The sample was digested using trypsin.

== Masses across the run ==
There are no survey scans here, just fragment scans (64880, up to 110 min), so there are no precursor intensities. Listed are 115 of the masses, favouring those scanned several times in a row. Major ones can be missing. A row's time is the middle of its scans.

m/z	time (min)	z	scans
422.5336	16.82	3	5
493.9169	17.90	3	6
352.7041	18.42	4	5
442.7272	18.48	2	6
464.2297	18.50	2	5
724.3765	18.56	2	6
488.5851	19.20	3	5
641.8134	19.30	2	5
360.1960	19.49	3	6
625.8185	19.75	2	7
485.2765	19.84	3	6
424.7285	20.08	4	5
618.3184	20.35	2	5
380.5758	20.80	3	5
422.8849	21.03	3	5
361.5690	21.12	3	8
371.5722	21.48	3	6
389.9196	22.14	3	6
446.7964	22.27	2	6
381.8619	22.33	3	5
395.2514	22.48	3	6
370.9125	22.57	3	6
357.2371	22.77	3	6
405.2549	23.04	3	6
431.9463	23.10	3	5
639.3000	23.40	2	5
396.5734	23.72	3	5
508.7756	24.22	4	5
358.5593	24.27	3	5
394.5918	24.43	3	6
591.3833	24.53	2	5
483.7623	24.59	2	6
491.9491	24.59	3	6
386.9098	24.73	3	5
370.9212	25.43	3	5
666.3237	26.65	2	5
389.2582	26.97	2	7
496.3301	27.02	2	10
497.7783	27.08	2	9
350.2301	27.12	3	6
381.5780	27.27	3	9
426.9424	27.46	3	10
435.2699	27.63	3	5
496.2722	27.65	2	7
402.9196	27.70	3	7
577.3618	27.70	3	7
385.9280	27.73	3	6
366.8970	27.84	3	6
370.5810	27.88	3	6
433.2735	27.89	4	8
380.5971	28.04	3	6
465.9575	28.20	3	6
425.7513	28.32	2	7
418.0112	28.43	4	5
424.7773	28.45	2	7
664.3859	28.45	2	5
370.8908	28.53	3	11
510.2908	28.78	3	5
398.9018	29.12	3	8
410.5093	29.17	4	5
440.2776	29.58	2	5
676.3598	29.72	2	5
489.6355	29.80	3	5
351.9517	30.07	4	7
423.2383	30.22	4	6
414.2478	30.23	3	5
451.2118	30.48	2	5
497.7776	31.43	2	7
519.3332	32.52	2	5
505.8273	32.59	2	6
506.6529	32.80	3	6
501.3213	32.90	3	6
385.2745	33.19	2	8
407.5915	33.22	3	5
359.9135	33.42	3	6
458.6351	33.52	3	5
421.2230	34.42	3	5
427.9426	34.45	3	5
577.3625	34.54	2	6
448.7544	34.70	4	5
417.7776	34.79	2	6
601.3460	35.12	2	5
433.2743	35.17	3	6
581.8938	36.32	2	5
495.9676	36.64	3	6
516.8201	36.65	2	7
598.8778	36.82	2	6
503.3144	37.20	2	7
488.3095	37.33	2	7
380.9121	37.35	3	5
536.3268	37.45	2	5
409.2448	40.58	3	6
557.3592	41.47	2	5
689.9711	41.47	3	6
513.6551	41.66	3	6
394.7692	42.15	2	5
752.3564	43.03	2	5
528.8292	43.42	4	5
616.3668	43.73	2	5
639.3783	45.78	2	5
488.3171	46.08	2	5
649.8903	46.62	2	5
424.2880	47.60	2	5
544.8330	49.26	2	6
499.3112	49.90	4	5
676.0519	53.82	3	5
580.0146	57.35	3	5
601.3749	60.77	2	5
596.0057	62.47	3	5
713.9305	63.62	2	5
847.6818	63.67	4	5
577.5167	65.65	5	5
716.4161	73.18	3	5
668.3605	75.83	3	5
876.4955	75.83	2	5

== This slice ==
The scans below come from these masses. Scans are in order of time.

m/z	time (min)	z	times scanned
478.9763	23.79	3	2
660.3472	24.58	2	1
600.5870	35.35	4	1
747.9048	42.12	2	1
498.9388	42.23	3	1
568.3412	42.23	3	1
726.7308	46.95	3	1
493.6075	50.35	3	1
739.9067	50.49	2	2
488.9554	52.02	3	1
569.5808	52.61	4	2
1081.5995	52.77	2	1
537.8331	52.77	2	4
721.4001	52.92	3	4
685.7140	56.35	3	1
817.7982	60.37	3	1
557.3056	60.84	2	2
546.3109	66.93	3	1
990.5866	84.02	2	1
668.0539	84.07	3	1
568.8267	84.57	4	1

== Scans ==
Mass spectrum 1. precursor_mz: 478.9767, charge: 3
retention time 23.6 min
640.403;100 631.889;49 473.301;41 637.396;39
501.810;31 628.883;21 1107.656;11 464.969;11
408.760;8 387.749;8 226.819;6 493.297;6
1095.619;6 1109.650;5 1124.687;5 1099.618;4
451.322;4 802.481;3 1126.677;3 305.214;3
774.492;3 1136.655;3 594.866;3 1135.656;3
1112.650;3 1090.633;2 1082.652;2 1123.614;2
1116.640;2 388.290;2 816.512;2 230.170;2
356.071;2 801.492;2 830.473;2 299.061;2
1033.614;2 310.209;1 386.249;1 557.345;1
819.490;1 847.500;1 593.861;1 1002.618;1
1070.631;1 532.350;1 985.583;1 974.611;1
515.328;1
Best candidate: [TMTpro]-RAQRPAK[TMTpro]
Confidence: 0.90
Peak identities: 451.322: y_1+, 310.209: y_3++, 974.611: y_6+, 532.350: b_2+, 816.512: b_4+, 408.760: b_4++, 515.328: b_2-NH3+, 473.301: parent-NH3+++, 305.214: tag ion

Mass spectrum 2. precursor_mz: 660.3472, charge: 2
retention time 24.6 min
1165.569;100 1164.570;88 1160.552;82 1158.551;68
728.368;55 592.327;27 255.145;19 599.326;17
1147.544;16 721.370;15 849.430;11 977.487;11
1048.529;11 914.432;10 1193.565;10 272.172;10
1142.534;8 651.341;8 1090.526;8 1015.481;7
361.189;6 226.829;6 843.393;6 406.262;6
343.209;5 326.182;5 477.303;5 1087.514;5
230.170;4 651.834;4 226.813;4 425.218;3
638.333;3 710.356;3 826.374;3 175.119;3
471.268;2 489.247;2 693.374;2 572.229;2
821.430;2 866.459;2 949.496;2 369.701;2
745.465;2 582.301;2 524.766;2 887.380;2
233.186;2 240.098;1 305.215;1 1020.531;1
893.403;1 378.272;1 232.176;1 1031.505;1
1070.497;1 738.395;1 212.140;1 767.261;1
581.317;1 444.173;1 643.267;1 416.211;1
Best candidate: [TMTpro]-TADEQQAPR
Confidence: 0.99
Peak identities: 175.119: y_1+, 272.172: y_2+, 343.209: y_3+, 471.268: y_4+, 599.326: y_5+, 728.368: y_6+, 843.393: y_7+, 914.432: y_8+, 406.262: b_1+, 477.303: b_2+, 592.327: b_3+, 721.370: b_4+, 849.430: b_5+, 977.487: b_6+, 1048.529: b_7+, 255.145: y_2-NH3+, 326.182: y_3-NH3+, 582.301: y_5-NH3+, 710.356: y_6-H2O+, 826.374: y_7-NH3+, 1031.505: b_7-NH3+, 378.272: a_1+, 693.374: a_4+, 821.430: a_5+, 949.496: a_6+, 1020.531: a_7+, 651.341: parent-H2O++, 651.834: parent-NH3++, 425.218: internal QQAP, 444.173: internal ADEQ, 305.215: tag ion

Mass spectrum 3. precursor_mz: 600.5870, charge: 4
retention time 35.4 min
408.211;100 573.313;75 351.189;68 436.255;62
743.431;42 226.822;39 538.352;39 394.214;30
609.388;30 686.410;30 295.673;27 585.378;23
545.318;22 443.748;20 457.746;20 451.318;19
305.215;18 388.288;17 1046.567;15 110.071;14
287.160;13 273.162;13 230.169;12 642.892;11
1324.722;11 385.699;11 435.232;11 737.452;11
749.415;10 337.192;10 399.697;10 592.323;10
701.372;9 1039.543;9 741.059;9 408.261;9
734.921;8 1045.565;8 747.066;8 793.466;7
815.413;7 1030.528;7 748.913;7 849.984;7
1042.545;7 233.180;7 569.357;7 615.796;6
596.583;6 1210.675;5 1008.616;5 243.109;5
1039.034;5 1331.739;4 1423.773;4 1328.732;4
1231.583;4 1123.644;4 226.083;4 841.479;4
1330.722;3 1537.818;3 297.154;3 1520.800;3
Best candidate: [TMTpro]-MHQNVNSDK[TMTpro]QASK[TMTpro]
Confidence: 0.99
Peak identities: 451.318: y_1+, 538.352: y_2+, 609.388: y_3+, 737.452: y_4+, 585.378: y_5++, 642.892: y_6++, 686.410: y_7++, 743.431: y_8++, 849.984: y_10++, 436.255: b_1+, 573.313: b_2+, 287.160: b_2++, 701.372: b_3+, 351.189: b_3++, 815.413: b_4+, 408.211: b_4++, 457.746: b_5++, 615.796: b_8++, 734.921: y_8-NH3++, 841.479: y_10-NH3++, 399.697: b_4-NH3++, 408.261: a_1+, 545.318: a_2+, 243.109: internal QN, 749.415: internal NSDK[TMTpro], 110.071: immonium H, 305.215: tag ion

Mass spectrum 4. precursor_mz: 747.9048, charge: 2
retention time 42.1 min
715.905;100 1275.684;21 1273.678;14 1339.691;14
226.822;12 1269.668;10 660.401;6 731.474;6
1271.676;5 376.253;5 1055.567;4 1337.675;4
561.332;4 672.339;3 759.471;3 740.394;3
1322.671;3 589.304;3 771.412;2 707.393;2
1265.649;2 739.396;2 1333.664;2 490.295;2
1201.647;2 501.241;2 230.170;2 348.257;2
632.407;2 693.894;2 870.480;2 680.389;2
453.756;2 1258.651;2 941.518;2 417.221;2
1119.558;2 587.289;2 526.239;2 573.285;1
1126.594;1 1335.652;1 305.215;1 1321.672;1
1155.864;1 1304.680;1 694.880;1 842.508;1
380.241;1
Best candidate: [TMTpro]-ANAVVM[Oxidation]ATGGAGR
Confidence: 0.90
Peak identities: 417.221: y_5+, 589.304: y_7+, 1119.558: y_12+, 376.253: b_1+, 490.295: b_2+, 561.332: b_3+, 660.401: b_4+, 759.471: b_5+, 501.241: y_6-NH3+, 672.339: y_8-CH4SO+, 771.412: y_9-CH4SO+, 870.480: y_10-CH4SO+, 941.518: y_11-CH4SO+, 1055.567: y_12-CH4SO+, 842.508: b_6-CH4SO+, 348.257: a_1+, 632.407: a_4+, 731.474: a_5+, 715.905: parent-CH4SO++, 739.396: parent-NH3++, 305.215: tag ion

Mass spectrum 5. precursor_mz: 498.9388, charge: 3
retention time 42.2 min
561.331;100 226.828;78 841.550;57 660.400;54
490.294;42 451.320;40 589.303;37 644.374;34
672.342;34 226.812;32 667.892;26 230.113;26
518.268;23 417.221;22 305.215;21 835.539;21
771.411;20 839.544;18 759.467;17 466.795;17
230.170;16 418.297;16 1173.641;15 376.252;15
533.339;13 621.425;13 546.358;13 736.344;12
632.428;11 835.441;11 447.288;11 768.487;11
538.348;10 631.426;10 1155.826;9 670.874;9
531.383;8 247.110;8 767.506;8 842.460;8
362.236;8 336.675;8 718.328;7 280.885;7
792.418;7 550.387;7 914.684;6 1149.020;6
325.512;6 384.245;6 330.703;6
The same neutral mass as scan 4, at another charge and at about the same time. The peaks in common include that scan's b_1+, b_2+, b_3+, b_4+, b_5+, y_5+ and y_7+.
Best candidate: [TMTpro]-ANAVVM[Oxidation]ATGGAGR
Confidence: 0.99
Peak identities: 417.221: y_5+, 518.268: y_6+, 589.303: y_7+, 736.344: y_8+, 376.252: b_1+, 490.294: b_2+, 561.331: b_3+, 660.400: b_4+, 759.467: b_5+, 672.342: y_8-CH4SO+, 718.328: y_8-H2O+, 771.411: y_9-CH4SO+, 533.339: a_3+, 230.113: internal ATG, 305.215: tag ion

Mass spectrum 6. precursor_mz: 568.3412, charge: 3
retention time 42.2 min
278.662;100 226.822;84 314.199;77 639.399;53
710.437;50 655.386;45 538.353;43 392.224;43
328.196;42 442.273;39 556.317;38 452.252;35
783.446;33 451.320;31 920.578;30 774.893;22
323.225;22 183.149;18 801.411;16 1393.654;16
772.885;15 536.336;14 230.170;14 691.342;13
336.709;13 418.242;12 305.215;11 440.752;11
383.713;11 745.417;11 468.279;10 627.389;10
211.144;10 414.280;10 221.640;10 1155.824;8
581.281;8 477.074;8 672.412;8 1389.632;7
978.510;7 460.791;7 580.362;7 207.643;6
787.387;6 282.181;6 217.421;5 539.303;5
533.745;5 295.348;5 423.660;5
Best candidate: [TMTpro]-HNVQPLATSK[TMTpro]
Confidence: 0.99
Peak identities: 451.320: y_1+, 538.353: y_2+, 639.399: y_3+, 710.437: y_4+, 920.578: y_6+, 460.791: y_6++, 442.273: b_1+, 221.640: b_1++, 556.317: b_2+, 278.662: b_2++, 655.386: b_3+, 328.196: b_3++, 783.446: b_4+, 392.224: b_4++, 440.752: b_5++, 383.713: b_4-NH3++, 414.280: a_1+, 627.389: a_3+, 183.149: internal PL-CO, 211.144: internal PL, 282.181: internal PLA, 305.215: tag ion

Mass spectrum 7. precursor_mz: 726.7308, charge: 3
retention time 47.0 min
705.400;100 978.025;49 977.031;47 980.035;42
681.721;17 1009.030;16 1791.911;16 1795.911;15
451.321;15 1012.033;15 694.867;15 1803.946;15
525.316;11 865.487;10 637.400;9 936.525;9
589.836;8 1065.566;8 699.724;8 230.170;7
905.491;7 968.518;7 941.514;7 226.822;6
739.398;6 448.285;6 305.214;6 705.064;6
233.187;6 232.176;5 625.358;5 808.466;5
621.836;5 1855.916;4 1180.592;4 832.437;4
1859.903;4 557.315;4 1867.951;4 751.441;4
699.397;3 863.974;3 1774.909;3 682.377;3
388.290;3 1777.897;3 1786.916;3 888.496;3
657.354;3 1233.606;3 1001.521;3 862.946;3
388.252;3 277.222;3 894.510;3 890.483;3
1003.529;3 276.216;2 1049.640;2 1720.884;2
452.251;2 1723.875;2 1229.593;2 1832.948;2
Best candidate: [TMTpro]-M[Oxidation]NK[TMTpro]DEAGGNWK[TMTpro]
Confidence: 0.90
Peak identities: 451.321: y_1+, 637.400: y_2+, 751.441: y_3+, 808.466: y_4+, 865.487: y_5+, 936.525: y_6+, 1065.566: y_7+, 1180.592: y_8+, 863.974: y_10++, 452.251: b_1+, 557.315: b_4++, 621.836: b_5++, 657.354: b_6++, 705.400: parent-CH4SO+++, 305.214: tag ion

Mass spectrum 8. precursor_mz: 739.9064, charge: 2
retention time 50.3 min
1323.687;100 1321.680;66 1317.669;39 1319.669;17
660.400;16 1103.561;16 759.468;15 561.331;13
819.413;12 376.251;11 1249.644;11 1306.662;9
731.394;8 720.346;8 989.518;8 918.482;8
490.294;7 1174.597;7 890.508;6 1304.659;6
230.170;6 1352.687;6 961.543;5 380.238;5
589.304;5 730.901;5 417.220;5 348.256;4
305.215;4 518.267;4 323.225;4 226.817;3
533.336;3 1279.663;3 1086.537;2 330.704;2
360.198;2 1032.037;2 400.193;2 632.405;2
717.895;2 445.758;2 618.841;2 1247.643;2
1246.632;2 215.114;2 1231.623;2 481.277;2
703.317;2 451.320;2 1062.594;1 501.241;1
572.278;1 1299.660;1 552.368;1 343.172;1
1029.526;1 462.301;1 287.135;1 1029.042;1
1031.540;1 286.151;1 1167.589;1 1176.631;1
Compared with scan 5, this peptide measures about 16.00 Da lighter. Shared peaks include scan 5's b_1+, b_2+, b_3+, b_4+, b_5+, y_5+, y_6+ and y_7+. Shifted by that mass: that scan's y_8+ to 720.346.
Best candidate: [TMTpro]-ANAVVMATGGAGR
Confidence: 0.99
Peak identities: 360.198: y_4+, 417.220: y_5+, 518.267: y_6+, 589.304: y_7+, 720.346: y_8+, 819.413: y_9+, 918.482: y_10+, 989.518: y_11+, 1103.561: y_12+, 376.251: b_1+, 490.294: b_2+, 561.331: b_3+, 660.400: b_4+, 759.468: b_5+, 890.508: b_6+, 961.543: b_7+, 1062.594: b_8+, 1176.631: b_10+, 215.114: y_2-NH3+, 286.151: y_3-NH3+, 343.172: y_4-NH3+, 400.193: y_5-NH3+, 501.241: y_6-NH3+, 572.278: y_7-NH3+, 703.317: y_8-NH3+, 1086.537: y_12-NH3+, 348.256: a_1+, 462.301: a_2+, 533.336: a_3+, 632.405: a_4+, 730.901: parent-H2O++, 731.394: parent-NH3++, 287.135: internal ATGG, 305.215: tag ion

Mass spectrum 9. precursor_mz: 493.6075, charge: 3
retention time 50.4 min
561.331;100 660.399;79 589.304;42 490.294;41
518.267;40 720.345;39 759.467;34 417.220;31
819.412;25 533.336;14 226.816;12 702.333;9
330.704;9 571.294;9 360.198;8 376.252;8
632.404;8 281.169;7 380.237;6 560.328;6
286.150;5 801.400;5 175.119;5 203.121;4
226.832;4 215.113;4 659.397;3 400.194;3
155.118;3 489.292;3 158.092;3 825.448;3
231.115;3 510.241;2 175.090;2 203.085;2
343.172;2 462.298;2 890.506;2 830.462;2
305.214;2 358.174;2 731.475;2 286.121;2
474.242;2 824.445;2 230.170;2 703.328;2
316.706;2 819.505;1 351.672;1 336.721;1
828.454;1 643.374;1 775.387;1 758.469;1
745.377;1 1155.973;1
Same neutral mass as scan 8, at another charge and at about the same time. The peaks in common include that scan's b_5+, b_6+, y_4+, y_5+, y_6+, y_7+, y_8+ and y_9+.
Best candidate: [TMTpro]-ANAVVMATGGAGR
Confidence: 0.99
Peak identities: 175.119: y_1+, 360.198: y_4+, 417.220: y_5+, 518.267: y_6+, 589.304: y_7+, 720.345: y_8+, 819.412: y_9+, 376.252: b_1+, 490.294: b_2+, 561.331: b_3+, 660.399: b_4+, 759.467: b_5+, 890.506: b_6+, 158.092: y_1-NH3+, 215.113: y_2-NH3+, 286.150: y_3-NH3+, 343.172: y_4-NH3+, 400.194: y_5-NH3+, 571.294: y_7-H2O+, 702.333: y_8-H2O+, 351.672: y_8-H2O++, 801.400: y_9-H2O+, 643.374: b_4-NH3+, 462.298: a_2+, 533.336: a_3+, 632.404: a_4+, 731.475: a_5+, 175.090: internal MA-CO, 203.085: internal MA, 203.121: internal VM-CO, 231.115: internal VM, 305.214: tag ion

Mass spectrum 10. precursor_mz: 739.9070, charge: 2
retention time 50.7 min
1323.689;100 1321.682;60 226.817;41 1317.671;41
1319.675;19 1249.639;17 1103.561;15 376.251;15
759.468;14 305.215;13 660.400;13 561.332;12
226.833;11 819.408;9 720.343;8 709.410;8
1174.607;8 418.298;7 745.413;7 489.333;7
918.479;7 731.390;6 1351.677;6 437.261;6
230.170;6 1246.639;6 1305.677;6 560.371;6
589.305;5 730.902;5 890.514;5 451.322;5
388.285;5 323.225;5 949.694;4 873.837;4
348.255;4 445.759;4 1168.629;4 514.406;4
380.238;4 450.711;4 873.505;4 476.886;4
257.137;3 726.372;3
The same precursor as scan 8 and at about the same time. Recurring here: scan 8's b_4+, b_5+, b_6+, y_7+, y_8+, y_9+, y_10+ and y_12+.
Best candidate: [TMTpro]-ANAVVMATGGAGR
Confidence: 0.90
Peak identities: 589.305: y_7+, 720.343: y_8+, 819.408: y_9+, 918.479: y_10+, 1103.561: y_12+, 376.251: b_1+, 561.332: b_3+, 660.400: b_4+, 759.468: b_5+, 890.514: b_6+, 348.255: a_1+, 730.902: parent-H2O++, 731.390: parent-NH3++, 305.215: tag ion

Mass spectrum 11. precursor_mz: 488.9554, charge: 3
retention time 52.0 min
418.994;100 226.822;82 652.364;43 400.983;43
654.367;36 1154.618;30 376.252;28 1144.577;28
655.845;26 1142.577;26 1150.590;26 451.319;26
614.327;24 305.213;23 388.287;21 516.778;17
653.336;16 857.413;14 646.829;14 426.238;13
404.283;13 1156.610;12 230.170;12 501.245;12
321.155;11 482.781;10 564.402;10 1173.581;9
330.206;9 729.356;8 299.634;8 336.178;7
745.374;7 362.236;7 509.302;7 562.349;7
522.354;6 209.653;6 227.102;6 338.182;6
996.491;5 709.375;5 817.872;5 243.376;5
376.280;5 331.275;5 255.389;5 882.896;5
Best candidate: no confident match

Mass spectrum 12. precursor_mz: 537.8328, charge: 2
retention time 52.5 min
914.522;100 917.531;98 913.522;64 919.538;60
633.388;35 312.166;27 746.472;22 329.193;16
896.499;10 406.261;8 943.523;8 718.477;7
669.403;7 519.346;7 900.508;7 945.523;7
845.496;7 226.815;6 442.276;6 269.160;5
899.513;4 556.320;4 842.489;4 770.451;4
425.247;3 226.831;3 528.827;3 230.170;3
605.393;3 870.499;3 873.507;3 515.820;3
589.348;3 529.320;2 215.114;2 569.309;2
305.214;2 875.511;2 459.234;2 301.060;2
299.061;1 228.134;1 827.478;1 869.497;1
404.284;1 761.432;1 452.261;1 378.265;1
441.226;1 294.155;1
Best candidate: [TMTpro]-TLNLPGR
Confidence: 0.98
Peak identities: 329.193: y_3+, 442.276: y_4+, 556.320: y_5+, 669.403: y_6+, 406.261: b_1+, 519.346: b_2+, 633.388: b_3+, 746.472: b_4+, 215.114: y_2-NH3+, 312.166: y_3-NH3+, 425.247: y_4-NH3+, 378.265: a_1+, 605.393: a_3+, 718.477: a_4+, 528.827: parent-H2O++, 529.320: parent-NH3++, 305.214: tag ion

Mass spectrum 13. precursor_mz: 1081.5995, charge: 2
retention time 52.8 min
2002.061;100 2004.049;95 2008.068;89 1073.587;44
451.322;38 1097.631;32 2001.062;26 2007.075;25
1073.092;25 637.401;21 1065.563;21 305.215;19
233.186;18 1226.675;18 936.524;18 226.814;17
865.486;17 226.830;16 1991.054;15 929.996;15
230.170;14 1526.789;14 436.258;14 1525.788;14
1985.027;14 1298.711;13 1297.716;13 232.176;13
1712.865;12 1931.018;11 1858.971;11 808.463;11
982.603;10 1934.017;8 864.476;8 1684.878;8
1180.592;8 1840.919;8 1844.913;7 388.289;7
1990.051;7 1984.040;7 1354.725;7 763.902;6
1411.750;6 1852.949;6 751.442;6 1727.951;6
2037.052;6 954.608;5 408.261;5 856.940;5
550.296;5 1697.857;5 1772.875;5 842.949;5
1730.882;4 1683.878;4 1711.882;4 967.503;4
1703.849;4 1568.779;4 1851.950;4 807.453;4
Relative to scan 7, this peptide measures about 15.99 Da lighter. Recurring here: that scan's y_1+, y_2+, y_3+, y_4+, y_5+, y_6+, y_7+ and y_8+. Moved by the same mass: that scan's b_1+ to 436.258.
Best candidate: [TMTpro]-MNK[TMTpro]DEAGGNWK[TMTpro]
Confidence: 0.99
Peak identities: 451.322: y_1+, 637.401: y_2+, 751.442: y_3+, 808.463: y_4+, 865.486: y_5+, 936.524: y_6+, 1065.563: y_7+, 1180.592: y_8+, 436.258: b_1+, 550.296: b_2+, 982.603: b_3+, 1097.631: b_4+, 1226.675: b_5+, 1297.716: b_6+, 1354.725: b_7+, 1411.750: b_8+, 1525.788: b_9+, 1711.882: b_10+, 408.261: a_1+, 954.608: a_3+, 1683.878: a_10+, 1073.092: parent-NH3++, 305.215: tag ion, 1073.587: parent-NH3++ isotope, 1298.711: b_6+ isotope, 1526.789: b_9+ isotope, 1684.878: a_10+ isotope

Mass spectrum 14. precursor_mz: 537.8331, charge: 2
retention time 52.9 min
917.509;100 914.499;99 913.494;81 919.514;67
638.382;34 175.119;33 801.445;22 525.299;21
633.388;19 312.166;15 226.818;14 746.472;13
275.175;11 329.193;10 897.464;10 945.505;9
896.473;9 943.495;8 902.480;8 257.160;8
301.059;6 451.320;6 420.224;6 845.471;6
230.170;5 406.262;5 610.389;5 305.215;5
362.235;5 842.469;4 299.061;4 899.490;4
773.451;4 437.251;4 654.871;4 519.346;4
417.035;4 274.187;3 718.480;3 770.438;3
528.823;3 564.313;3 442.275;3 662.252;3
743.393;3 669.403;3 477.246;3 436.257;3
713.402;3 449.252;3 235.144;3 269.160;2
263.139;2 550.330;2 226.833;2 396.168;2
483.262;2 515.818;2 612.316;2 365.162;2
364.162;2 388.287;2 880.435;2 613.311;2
Same precursor as scan 12 and at about the same time. Recurring here: that scan's b_1+, b_2+, b_3+, b_4+, y_3+, y_4+ and y_6+.
Best candidate: [TMTpro]-TLNLPGR
Confidence: 0.90
Peak identities: 175.119: y_1+, 329.193: y_3+, 442.275: y_4+, 669.403: y_6+, 406.262: b_1+, 519.346: b_2+, 633.388: b_3+, 746.472: b_4+, 312.166: y_3-NH3+, 718.480: a_4+, 528.823: parent-H2O++, 305.215: tag ion

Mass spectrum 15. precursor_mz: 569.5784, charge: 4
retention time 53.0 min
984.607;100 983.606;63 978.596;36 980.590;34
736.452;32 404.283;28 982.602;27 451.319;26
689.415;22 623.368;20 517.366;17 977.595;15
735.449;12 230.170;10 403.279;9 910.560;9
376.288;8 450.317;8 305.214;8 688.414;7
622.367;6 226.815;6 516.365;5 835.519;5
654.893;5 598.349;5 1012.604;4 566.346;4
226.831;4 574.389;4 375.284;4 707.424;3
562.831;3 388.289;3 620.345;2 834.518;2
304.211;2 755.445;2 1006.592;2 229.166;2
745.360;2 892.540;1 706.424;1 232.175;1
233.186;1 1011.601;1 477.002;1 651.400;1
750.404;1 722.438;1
Best candidate: [TMTpro]-K[TMTpro]DSNAAIMNAAEK[TMTpro]
Confidence: 0.90
Peak identities: 451.319: y_1+, 651.400: y_3+, 722.438: y_4+, 562.831: b_5++, 598.349: b_6++, 654.893: b_7++, 835.519: b_2-NH3+, 305.214: tag ion

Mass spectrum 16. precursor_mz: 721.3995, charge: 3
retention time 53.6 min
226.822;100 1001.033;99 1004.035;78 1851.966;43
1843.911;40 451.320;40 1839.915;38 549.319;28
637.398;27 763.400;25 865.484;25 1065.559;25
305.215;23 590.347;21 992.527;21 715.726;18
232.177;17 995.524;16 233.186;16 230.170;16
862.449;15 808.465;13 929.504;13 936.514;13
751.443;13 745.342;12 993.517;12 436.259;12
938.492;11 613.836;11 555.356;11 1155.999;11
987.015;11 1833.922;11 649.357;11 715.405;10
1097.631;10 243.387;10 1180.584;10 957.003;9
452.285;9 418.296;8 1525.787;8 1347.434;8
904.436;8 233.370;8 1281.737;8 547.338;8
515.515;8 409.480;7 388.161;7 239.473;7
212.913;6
Same neutral mass as scan 13, in a different charge state. The peaks in common include that scan's y_1+, y_2+, y_3+, y_4+, y_5+, y_6+, y_7+ and y_8+.
Best candidate: [TMTpro]-MNK[TMTpro]DEAGGNWK[TMTpro]
Confidence: 0.99
Peak identities: 451.320: y_1+, 637.398: y_2+, 751.443: y_3+, 808.465: y_4+, 865.484: y_5+, 936.514: y_6+, 1065.559: y_7+, 1180.584: y_8+, 436.259: b_1+, 1097.631: b_4+, 549.319: b_4++, 613.836: b_5++, 649.357: b_6++, 1525.787: b_9+, 763.400: b_9++, 715.405: parent-H2O+++, 715.726: parent-NH3+++, 305.215: tag ion

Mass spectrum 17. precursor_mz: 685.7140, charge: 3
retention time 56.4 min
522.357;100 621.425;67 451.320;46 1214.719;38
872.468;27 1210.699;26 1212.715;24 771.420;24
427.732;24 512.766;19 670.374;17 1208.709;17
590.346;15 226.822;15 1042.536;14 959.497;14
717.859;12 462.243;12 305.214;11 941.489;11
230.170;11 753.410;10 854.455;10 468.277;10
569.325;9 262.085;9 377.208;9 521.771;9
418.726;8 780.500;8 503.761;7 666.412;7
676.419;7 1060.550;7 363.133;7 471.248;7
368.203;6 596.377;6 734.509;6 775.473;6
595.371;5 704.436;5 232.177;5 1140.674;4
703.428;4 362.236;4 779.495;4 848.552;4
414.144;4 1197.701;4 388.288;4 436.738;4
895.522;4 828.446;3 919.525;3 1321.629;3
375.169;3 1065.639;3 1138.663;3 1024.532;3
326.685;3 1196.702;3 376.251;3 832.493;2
Best candidate: [TMTpro]-YTTTTSTM[Oxidation]NLVAK[TMTpro]
Confidence: 0.99
Peak identities: 451.320: y_1+, 522.357: y_2+, 621.425: y_3+, 734.509: y_4+, 848.552: y_5+, 468.277: b_1+, 569.325: b_2+, 670.374: b_3+, 771.420: b_4+, 872.468: b_5+, 959.497: b_6+, 1060.550: b_7+, 1321.629: b_9+, 753.410: b_4-H2O+, 854.455: b_5-H2O+, 941.489: b_6-H2O+, 1042.536: b_7-H2O+, 262.085: internal M[Oxidation]N, 363.133: internal TM[Oxidation]N, 375.169: internal M[Oxidation]NL, 305.214: tag ion
Looks chimeric with: [TMTpro]-GIDIAGSK[TMTpro]/2 at m/z 684.92, with 590.346: b_3+, 595.371: y_3+, 666.412: y_4+, 703.428: b_4+, 779.495: y_5+

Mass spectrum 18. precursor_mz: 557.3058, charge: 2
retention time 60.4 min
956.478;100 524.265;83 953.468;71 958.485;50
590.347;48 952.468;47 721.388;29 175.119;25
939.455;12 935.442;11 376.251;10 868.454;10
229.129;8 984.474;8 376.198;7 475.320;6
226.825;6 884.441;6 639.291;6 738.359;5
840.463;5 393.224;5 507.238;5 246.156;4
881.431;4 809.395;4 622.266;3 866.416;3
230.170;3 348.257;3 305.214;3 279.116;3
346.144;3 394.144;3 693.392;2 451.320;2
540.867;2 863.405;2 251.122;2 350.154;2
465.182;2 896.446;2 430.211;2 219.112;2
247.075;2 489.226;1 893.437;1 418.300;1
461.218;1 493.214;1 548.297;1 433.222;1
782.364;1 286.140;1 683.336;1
Best candidate: [TMTpro]-AVDMFAR
Confidence: 0.99
Peak identities: 175.119: y_1+, 246.156: y_2+, 393.224: y_3+, 524.265: y_4+, 639.291: y_5+, 738.359: y_6+, 376.251: b_1+, 475.320: b_2+, 590.347: b_3+, 721.388: b_4+, 868.454: b_5+, 229.129: y_2-NH3+, 376.198: y_3-NH3+, 507.238: y_4-NH3+, 622.266: y_5-NH3+, 348.257: a_1+, 693.392: a_4+, 840.463: a_5+, 548.297: parent-H2O++, 219.112: internal FA, 247.075: internal DM, 251.122: internal MF-CO, 279.116: internal MF, 346.144: internal VDM, 350.154: internal MFA, 394.144: internal DMF, 465.182: internal DMFA, 493.214: internal VDMF, 305.214: tag ion

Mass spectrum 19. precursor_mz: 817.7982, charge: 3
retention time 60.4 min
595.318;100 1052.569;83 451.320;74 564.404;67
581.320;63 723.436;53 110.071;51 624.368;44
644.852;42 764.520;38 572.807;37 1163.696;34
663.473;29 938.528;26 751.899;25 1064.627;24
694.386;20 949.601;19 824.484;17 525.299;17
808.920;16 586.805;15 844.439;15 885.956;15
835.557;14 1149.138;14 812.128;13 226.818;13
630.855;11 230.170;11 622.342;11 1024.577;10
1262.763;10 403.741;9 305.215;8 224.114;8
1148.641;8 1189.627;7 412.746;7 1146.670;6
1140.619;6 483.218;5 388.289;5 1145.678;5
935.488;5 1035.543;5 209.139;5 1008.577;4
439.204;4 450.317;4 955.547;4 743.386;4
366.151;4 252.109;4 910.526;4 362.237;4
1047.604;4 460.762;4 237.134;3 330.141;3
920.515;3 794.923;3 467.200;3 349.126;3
Best candidate: [TMTpro]-GYVVTNNHVVDNATVIK[TMTpro]
Confidence: 0.99
Peak identities: 451.320: y_1+, 564.404: y_2+, 663.473: y_3+, 764.520: y_4+, 835.557: y_5+, 949.601: y_6+, 1064.627: y_7+, 1163.696: y_8+, 1262.763: y_9+, 362.237: b_1+, 525.299: b_2+, 624.368: b_3+, 723.436: b_4+, 824.484: b_5+, 938.528: b_6+, 1052.569: b_7+, 1189.627: b_8+, 595.318: b_8++, 644.852: b_9++, 694.386: b_10++, 751.899: b_11++, 808.920: b_12++, 844.439: b_13++, 1047.604: y_7-NH3+, 1145.678: y_8-H2O+, 1146.670: y_8-NH3+, 920.515: b_6-H2O+, 1035.543: b_7-NH3+, 586.805: b_8-NH3++, 743.386: b_11-NH3++, 885.956: b_14-H2O++, 935.488: b_15-H2O++, 910.526: a_6+, 1024.577: a_7+, 812.128: parent-NH3+++, 209.139: internal HV-CO, 224.114: internal NH-CO, 237.134: internal HV, 252.109: internal NH, 330.141: internal TNN, 366.151: internal NNH, 467.200: internal TNNH, 110.071: immonium H, 305.215: tag ion

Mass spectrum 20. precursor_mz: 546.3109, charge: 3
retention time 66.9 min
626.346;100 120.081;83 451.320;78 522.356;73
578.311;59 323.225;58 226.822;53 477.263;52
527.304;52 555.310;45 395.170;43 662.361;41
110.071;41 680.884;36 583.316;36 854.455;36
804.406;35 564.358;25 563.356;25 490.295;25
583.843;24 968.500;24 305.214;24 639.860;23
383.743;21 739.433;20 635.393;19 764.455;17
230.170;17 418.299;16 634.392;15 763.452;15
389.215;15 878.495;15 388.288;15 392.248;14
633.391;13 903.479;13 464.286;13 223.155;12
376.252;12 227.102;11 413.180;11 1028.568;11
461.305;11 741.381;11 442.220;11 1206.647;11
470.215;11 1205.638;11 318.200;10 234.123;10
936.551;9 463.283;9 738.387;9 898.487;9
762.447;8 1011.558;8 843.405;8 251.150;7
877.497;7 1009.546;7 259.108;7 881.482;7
Best candidate: [TMTpro]-SYALDNFAK[TMTpro]
Confidence: 0.99
Peak identities: 451.320: y_1+, 522.356: y_2+, 898.487: y_5+, 392.248: b_1+, 555.310: b_2+, 626.346: b_3+, 739.433: b_4+, 854.455: b_5+, 968.500: b_6+, 120.081: immonium F, 305.214: tag ion

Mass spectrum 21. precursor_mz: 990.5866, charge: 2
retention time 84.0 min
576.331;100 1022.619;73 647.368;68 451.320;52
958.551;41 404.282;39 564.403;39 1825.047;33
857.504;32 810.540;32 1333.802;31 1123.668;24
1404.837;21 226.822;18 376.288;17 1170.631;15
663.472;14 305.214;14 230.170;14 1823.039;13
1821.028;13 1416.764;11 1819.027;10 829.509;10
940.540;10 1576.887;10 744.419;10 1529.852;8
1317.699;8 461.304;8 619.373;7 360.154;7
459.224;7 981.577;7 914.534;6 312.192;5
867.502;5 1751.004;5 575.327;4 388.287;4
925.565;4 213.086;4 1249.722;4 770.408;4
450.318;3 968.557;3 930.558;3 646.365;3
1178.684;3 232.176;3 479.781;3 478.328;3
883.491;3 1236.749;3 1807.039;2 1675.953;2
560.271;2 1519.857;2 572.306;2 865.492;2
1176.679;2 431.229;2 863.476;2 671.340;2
Best candidate: [TMTpro]-VGDAPITPDFVLK[TMTpro]
Confidence: 0.99
Peak identities: 451.320: y_1+, 564.403: y_2+, 663.472: y_3+, 810.540: y_4+, 925.565: y_5+, 1022.619: y_6+, 1123.668: y_7+, 1236.749: y_8+, 1333.802: y_9+, 1404.837: y_10+, 1519.857: y_11+, 1576.887: y_12+, 404.282: b_1+, 461.304: b_2+, 576.331: b_3+, 647.368: b_4+, 744.419: b_5+, 857.504: b_6+, 958.551: b_7+, 1170.631: b_9+, 1317.699: b_10+, 1416.764: b_11+, 1529.852: b_12+, 940.540: b_7-H2O+, 376.288: a_1+, 619.373: a_4+, 829.509: a_6+, 930.558: a_7+, 981.577: parent-H2O++, 213.086: internal PD, 312.192: internal PIT, 360.154: internal PDF, 459.224: internal PDFV, 572.306: internal PDFVL, 671.340: internal PITPDF, 305.214: tag ion

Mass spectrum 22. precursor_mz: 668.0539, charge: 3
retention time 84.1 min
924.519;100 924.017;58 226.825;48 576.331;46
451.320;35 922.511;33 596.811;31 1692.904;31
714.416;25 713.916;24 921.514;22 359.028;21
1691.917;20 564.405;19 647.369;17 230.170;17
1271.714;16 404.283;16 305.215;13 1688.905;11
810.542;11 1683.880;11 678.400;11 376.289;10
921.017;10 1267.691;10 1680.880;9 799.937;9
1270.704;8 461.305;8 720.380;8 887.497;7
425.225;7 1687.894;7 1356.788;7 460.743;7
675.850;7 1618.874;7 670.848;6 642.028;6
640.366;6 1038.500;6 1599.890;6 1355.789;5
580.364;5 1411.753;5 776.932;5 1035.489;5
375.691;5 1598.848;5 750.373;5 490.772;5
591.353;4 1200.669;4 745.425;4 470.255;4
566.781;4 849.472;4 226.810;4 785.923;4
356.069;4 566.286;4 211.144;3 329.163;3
Against scan 21, the neutral mass is about 21.98 Da heavier. The peaks in common include scan 21's b_1+, b_2+, b_3+, b_4+, y_1+, y_2+ and y_4+. Shifted by that mass: that scan's y_9+ to 1355.789.
Best candidate: [TMTpro]-VGDAPITPDFVLK[TMTpro] and a sodium ion in place of a proton (+21.982 Da), position not fixed by the fragments
Confidence: 0.90
Peak identities: 451.320: y_1+, 564.405: y_2+, 810.542: y_4+, 1355.789: y_9+, 678.400: y_9++, 713.916: y_10++, 799.937: y_12++, 404.283: b_1+, 461.305: b_2+, 576.331: b_3+, 647.369: b_4+, 376.289: a_1+, 305.215: tag ion, 714.416: y_10++ isotope, 1356.788: y_9+ isotope

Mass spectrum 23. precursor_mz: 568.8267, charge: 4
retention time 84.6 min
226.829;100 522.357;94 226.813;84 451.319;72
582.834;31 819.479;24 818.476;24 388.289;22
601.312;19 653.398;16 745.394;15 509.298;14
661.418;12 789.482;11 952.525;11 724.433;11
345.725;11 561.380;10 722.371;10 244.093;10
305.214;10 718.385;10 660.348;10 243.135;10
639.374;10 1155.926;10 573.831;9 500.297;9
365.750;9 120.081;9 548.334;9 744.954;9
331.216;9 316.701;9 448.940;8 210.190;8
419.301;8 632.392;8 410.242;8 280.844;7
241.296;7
Best candidate: LK[TMTpro]DAGLDFIEAAAMAK[TMTpro]
Confidence: 0.99
Peak identities: 451.319: y_1+, 522.357: y_2+, 653.398: y_3+, 724.433: y_4+, 661.418: b_3+, 331.216: b_3++, 789.482: b_5+, 509.298: b_7++, 582.834: b_8++, 639.374: b_9++, 500.297: b_7-H2O++, 573.831: b_8-H2O++, 244.093: internal DAG, 120.081: immonium F, 305.214: tag ion

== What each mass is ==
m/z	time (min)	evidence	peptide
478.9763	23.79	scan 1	[TMTpro]-RAQRPAK[TMTpro]
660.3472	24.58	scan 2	[TMTpro]-TADEQQAPR
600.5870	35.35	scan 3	[TMTpro]-MHQNVNSDK[TMTpro]QASK[TMTpro]
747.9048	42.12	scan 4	[TMTpro]-ANAVVM[Oxidation]ATGGAGR
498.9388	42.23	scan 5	[TMTpro]-ANAVVM[Oxidation]ATGGAGR
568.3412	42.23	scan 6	[TMTpro]-HNVQPLATSK[TMTpro]
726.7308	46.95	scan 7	[TMTpro]-M[Oxidation]NK[TMTpro]DEAGGNWK[TMTpro]
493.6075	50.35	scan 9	[TMTpro]-ANAVVMATGGAGR
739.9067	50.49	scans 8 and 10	[TMTpro]-ANAVVMATGGAGR
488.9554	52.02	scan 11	unknown
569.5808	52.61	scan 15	[TMTpro]-K[TMTpro]DSNAAIMNAAEK[TMTpro]
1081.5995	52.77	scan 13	[TMTpro]-MNK[TMTpro]DEAGGNWK[TMTpro]
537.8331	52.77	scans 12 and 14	[TMTpro]-TLNLPGR
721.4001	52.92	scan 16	[TMTpro]-MNK[TMTpro]DEAGGNWK[TMTpro]
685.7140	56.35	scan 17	[TMTpro]-YTTTTSTM[Oxidation]NLVAK[TMTpro]
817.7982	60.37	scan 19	[TMTpro]-GYVVTNNHVVDNATVIK[TMTpro]
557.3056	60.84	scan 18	[TMTpro]-AVDMFAR
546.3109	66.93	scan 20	[TMTpro]-SYALDNFAK[TMTpro]
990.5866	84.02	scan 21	[TMTpro]-VGDAPITPDFVLK[TMTpro]
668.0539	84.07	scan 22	[TMTpro]-VGDAPITPDFVLK[TMTpro] plus a sodium ion in place of a proton (+21.982 Da), site not determined
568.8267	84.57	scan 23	LK[TMTpro]DAGLDFIEAAAMAK[TMTpro]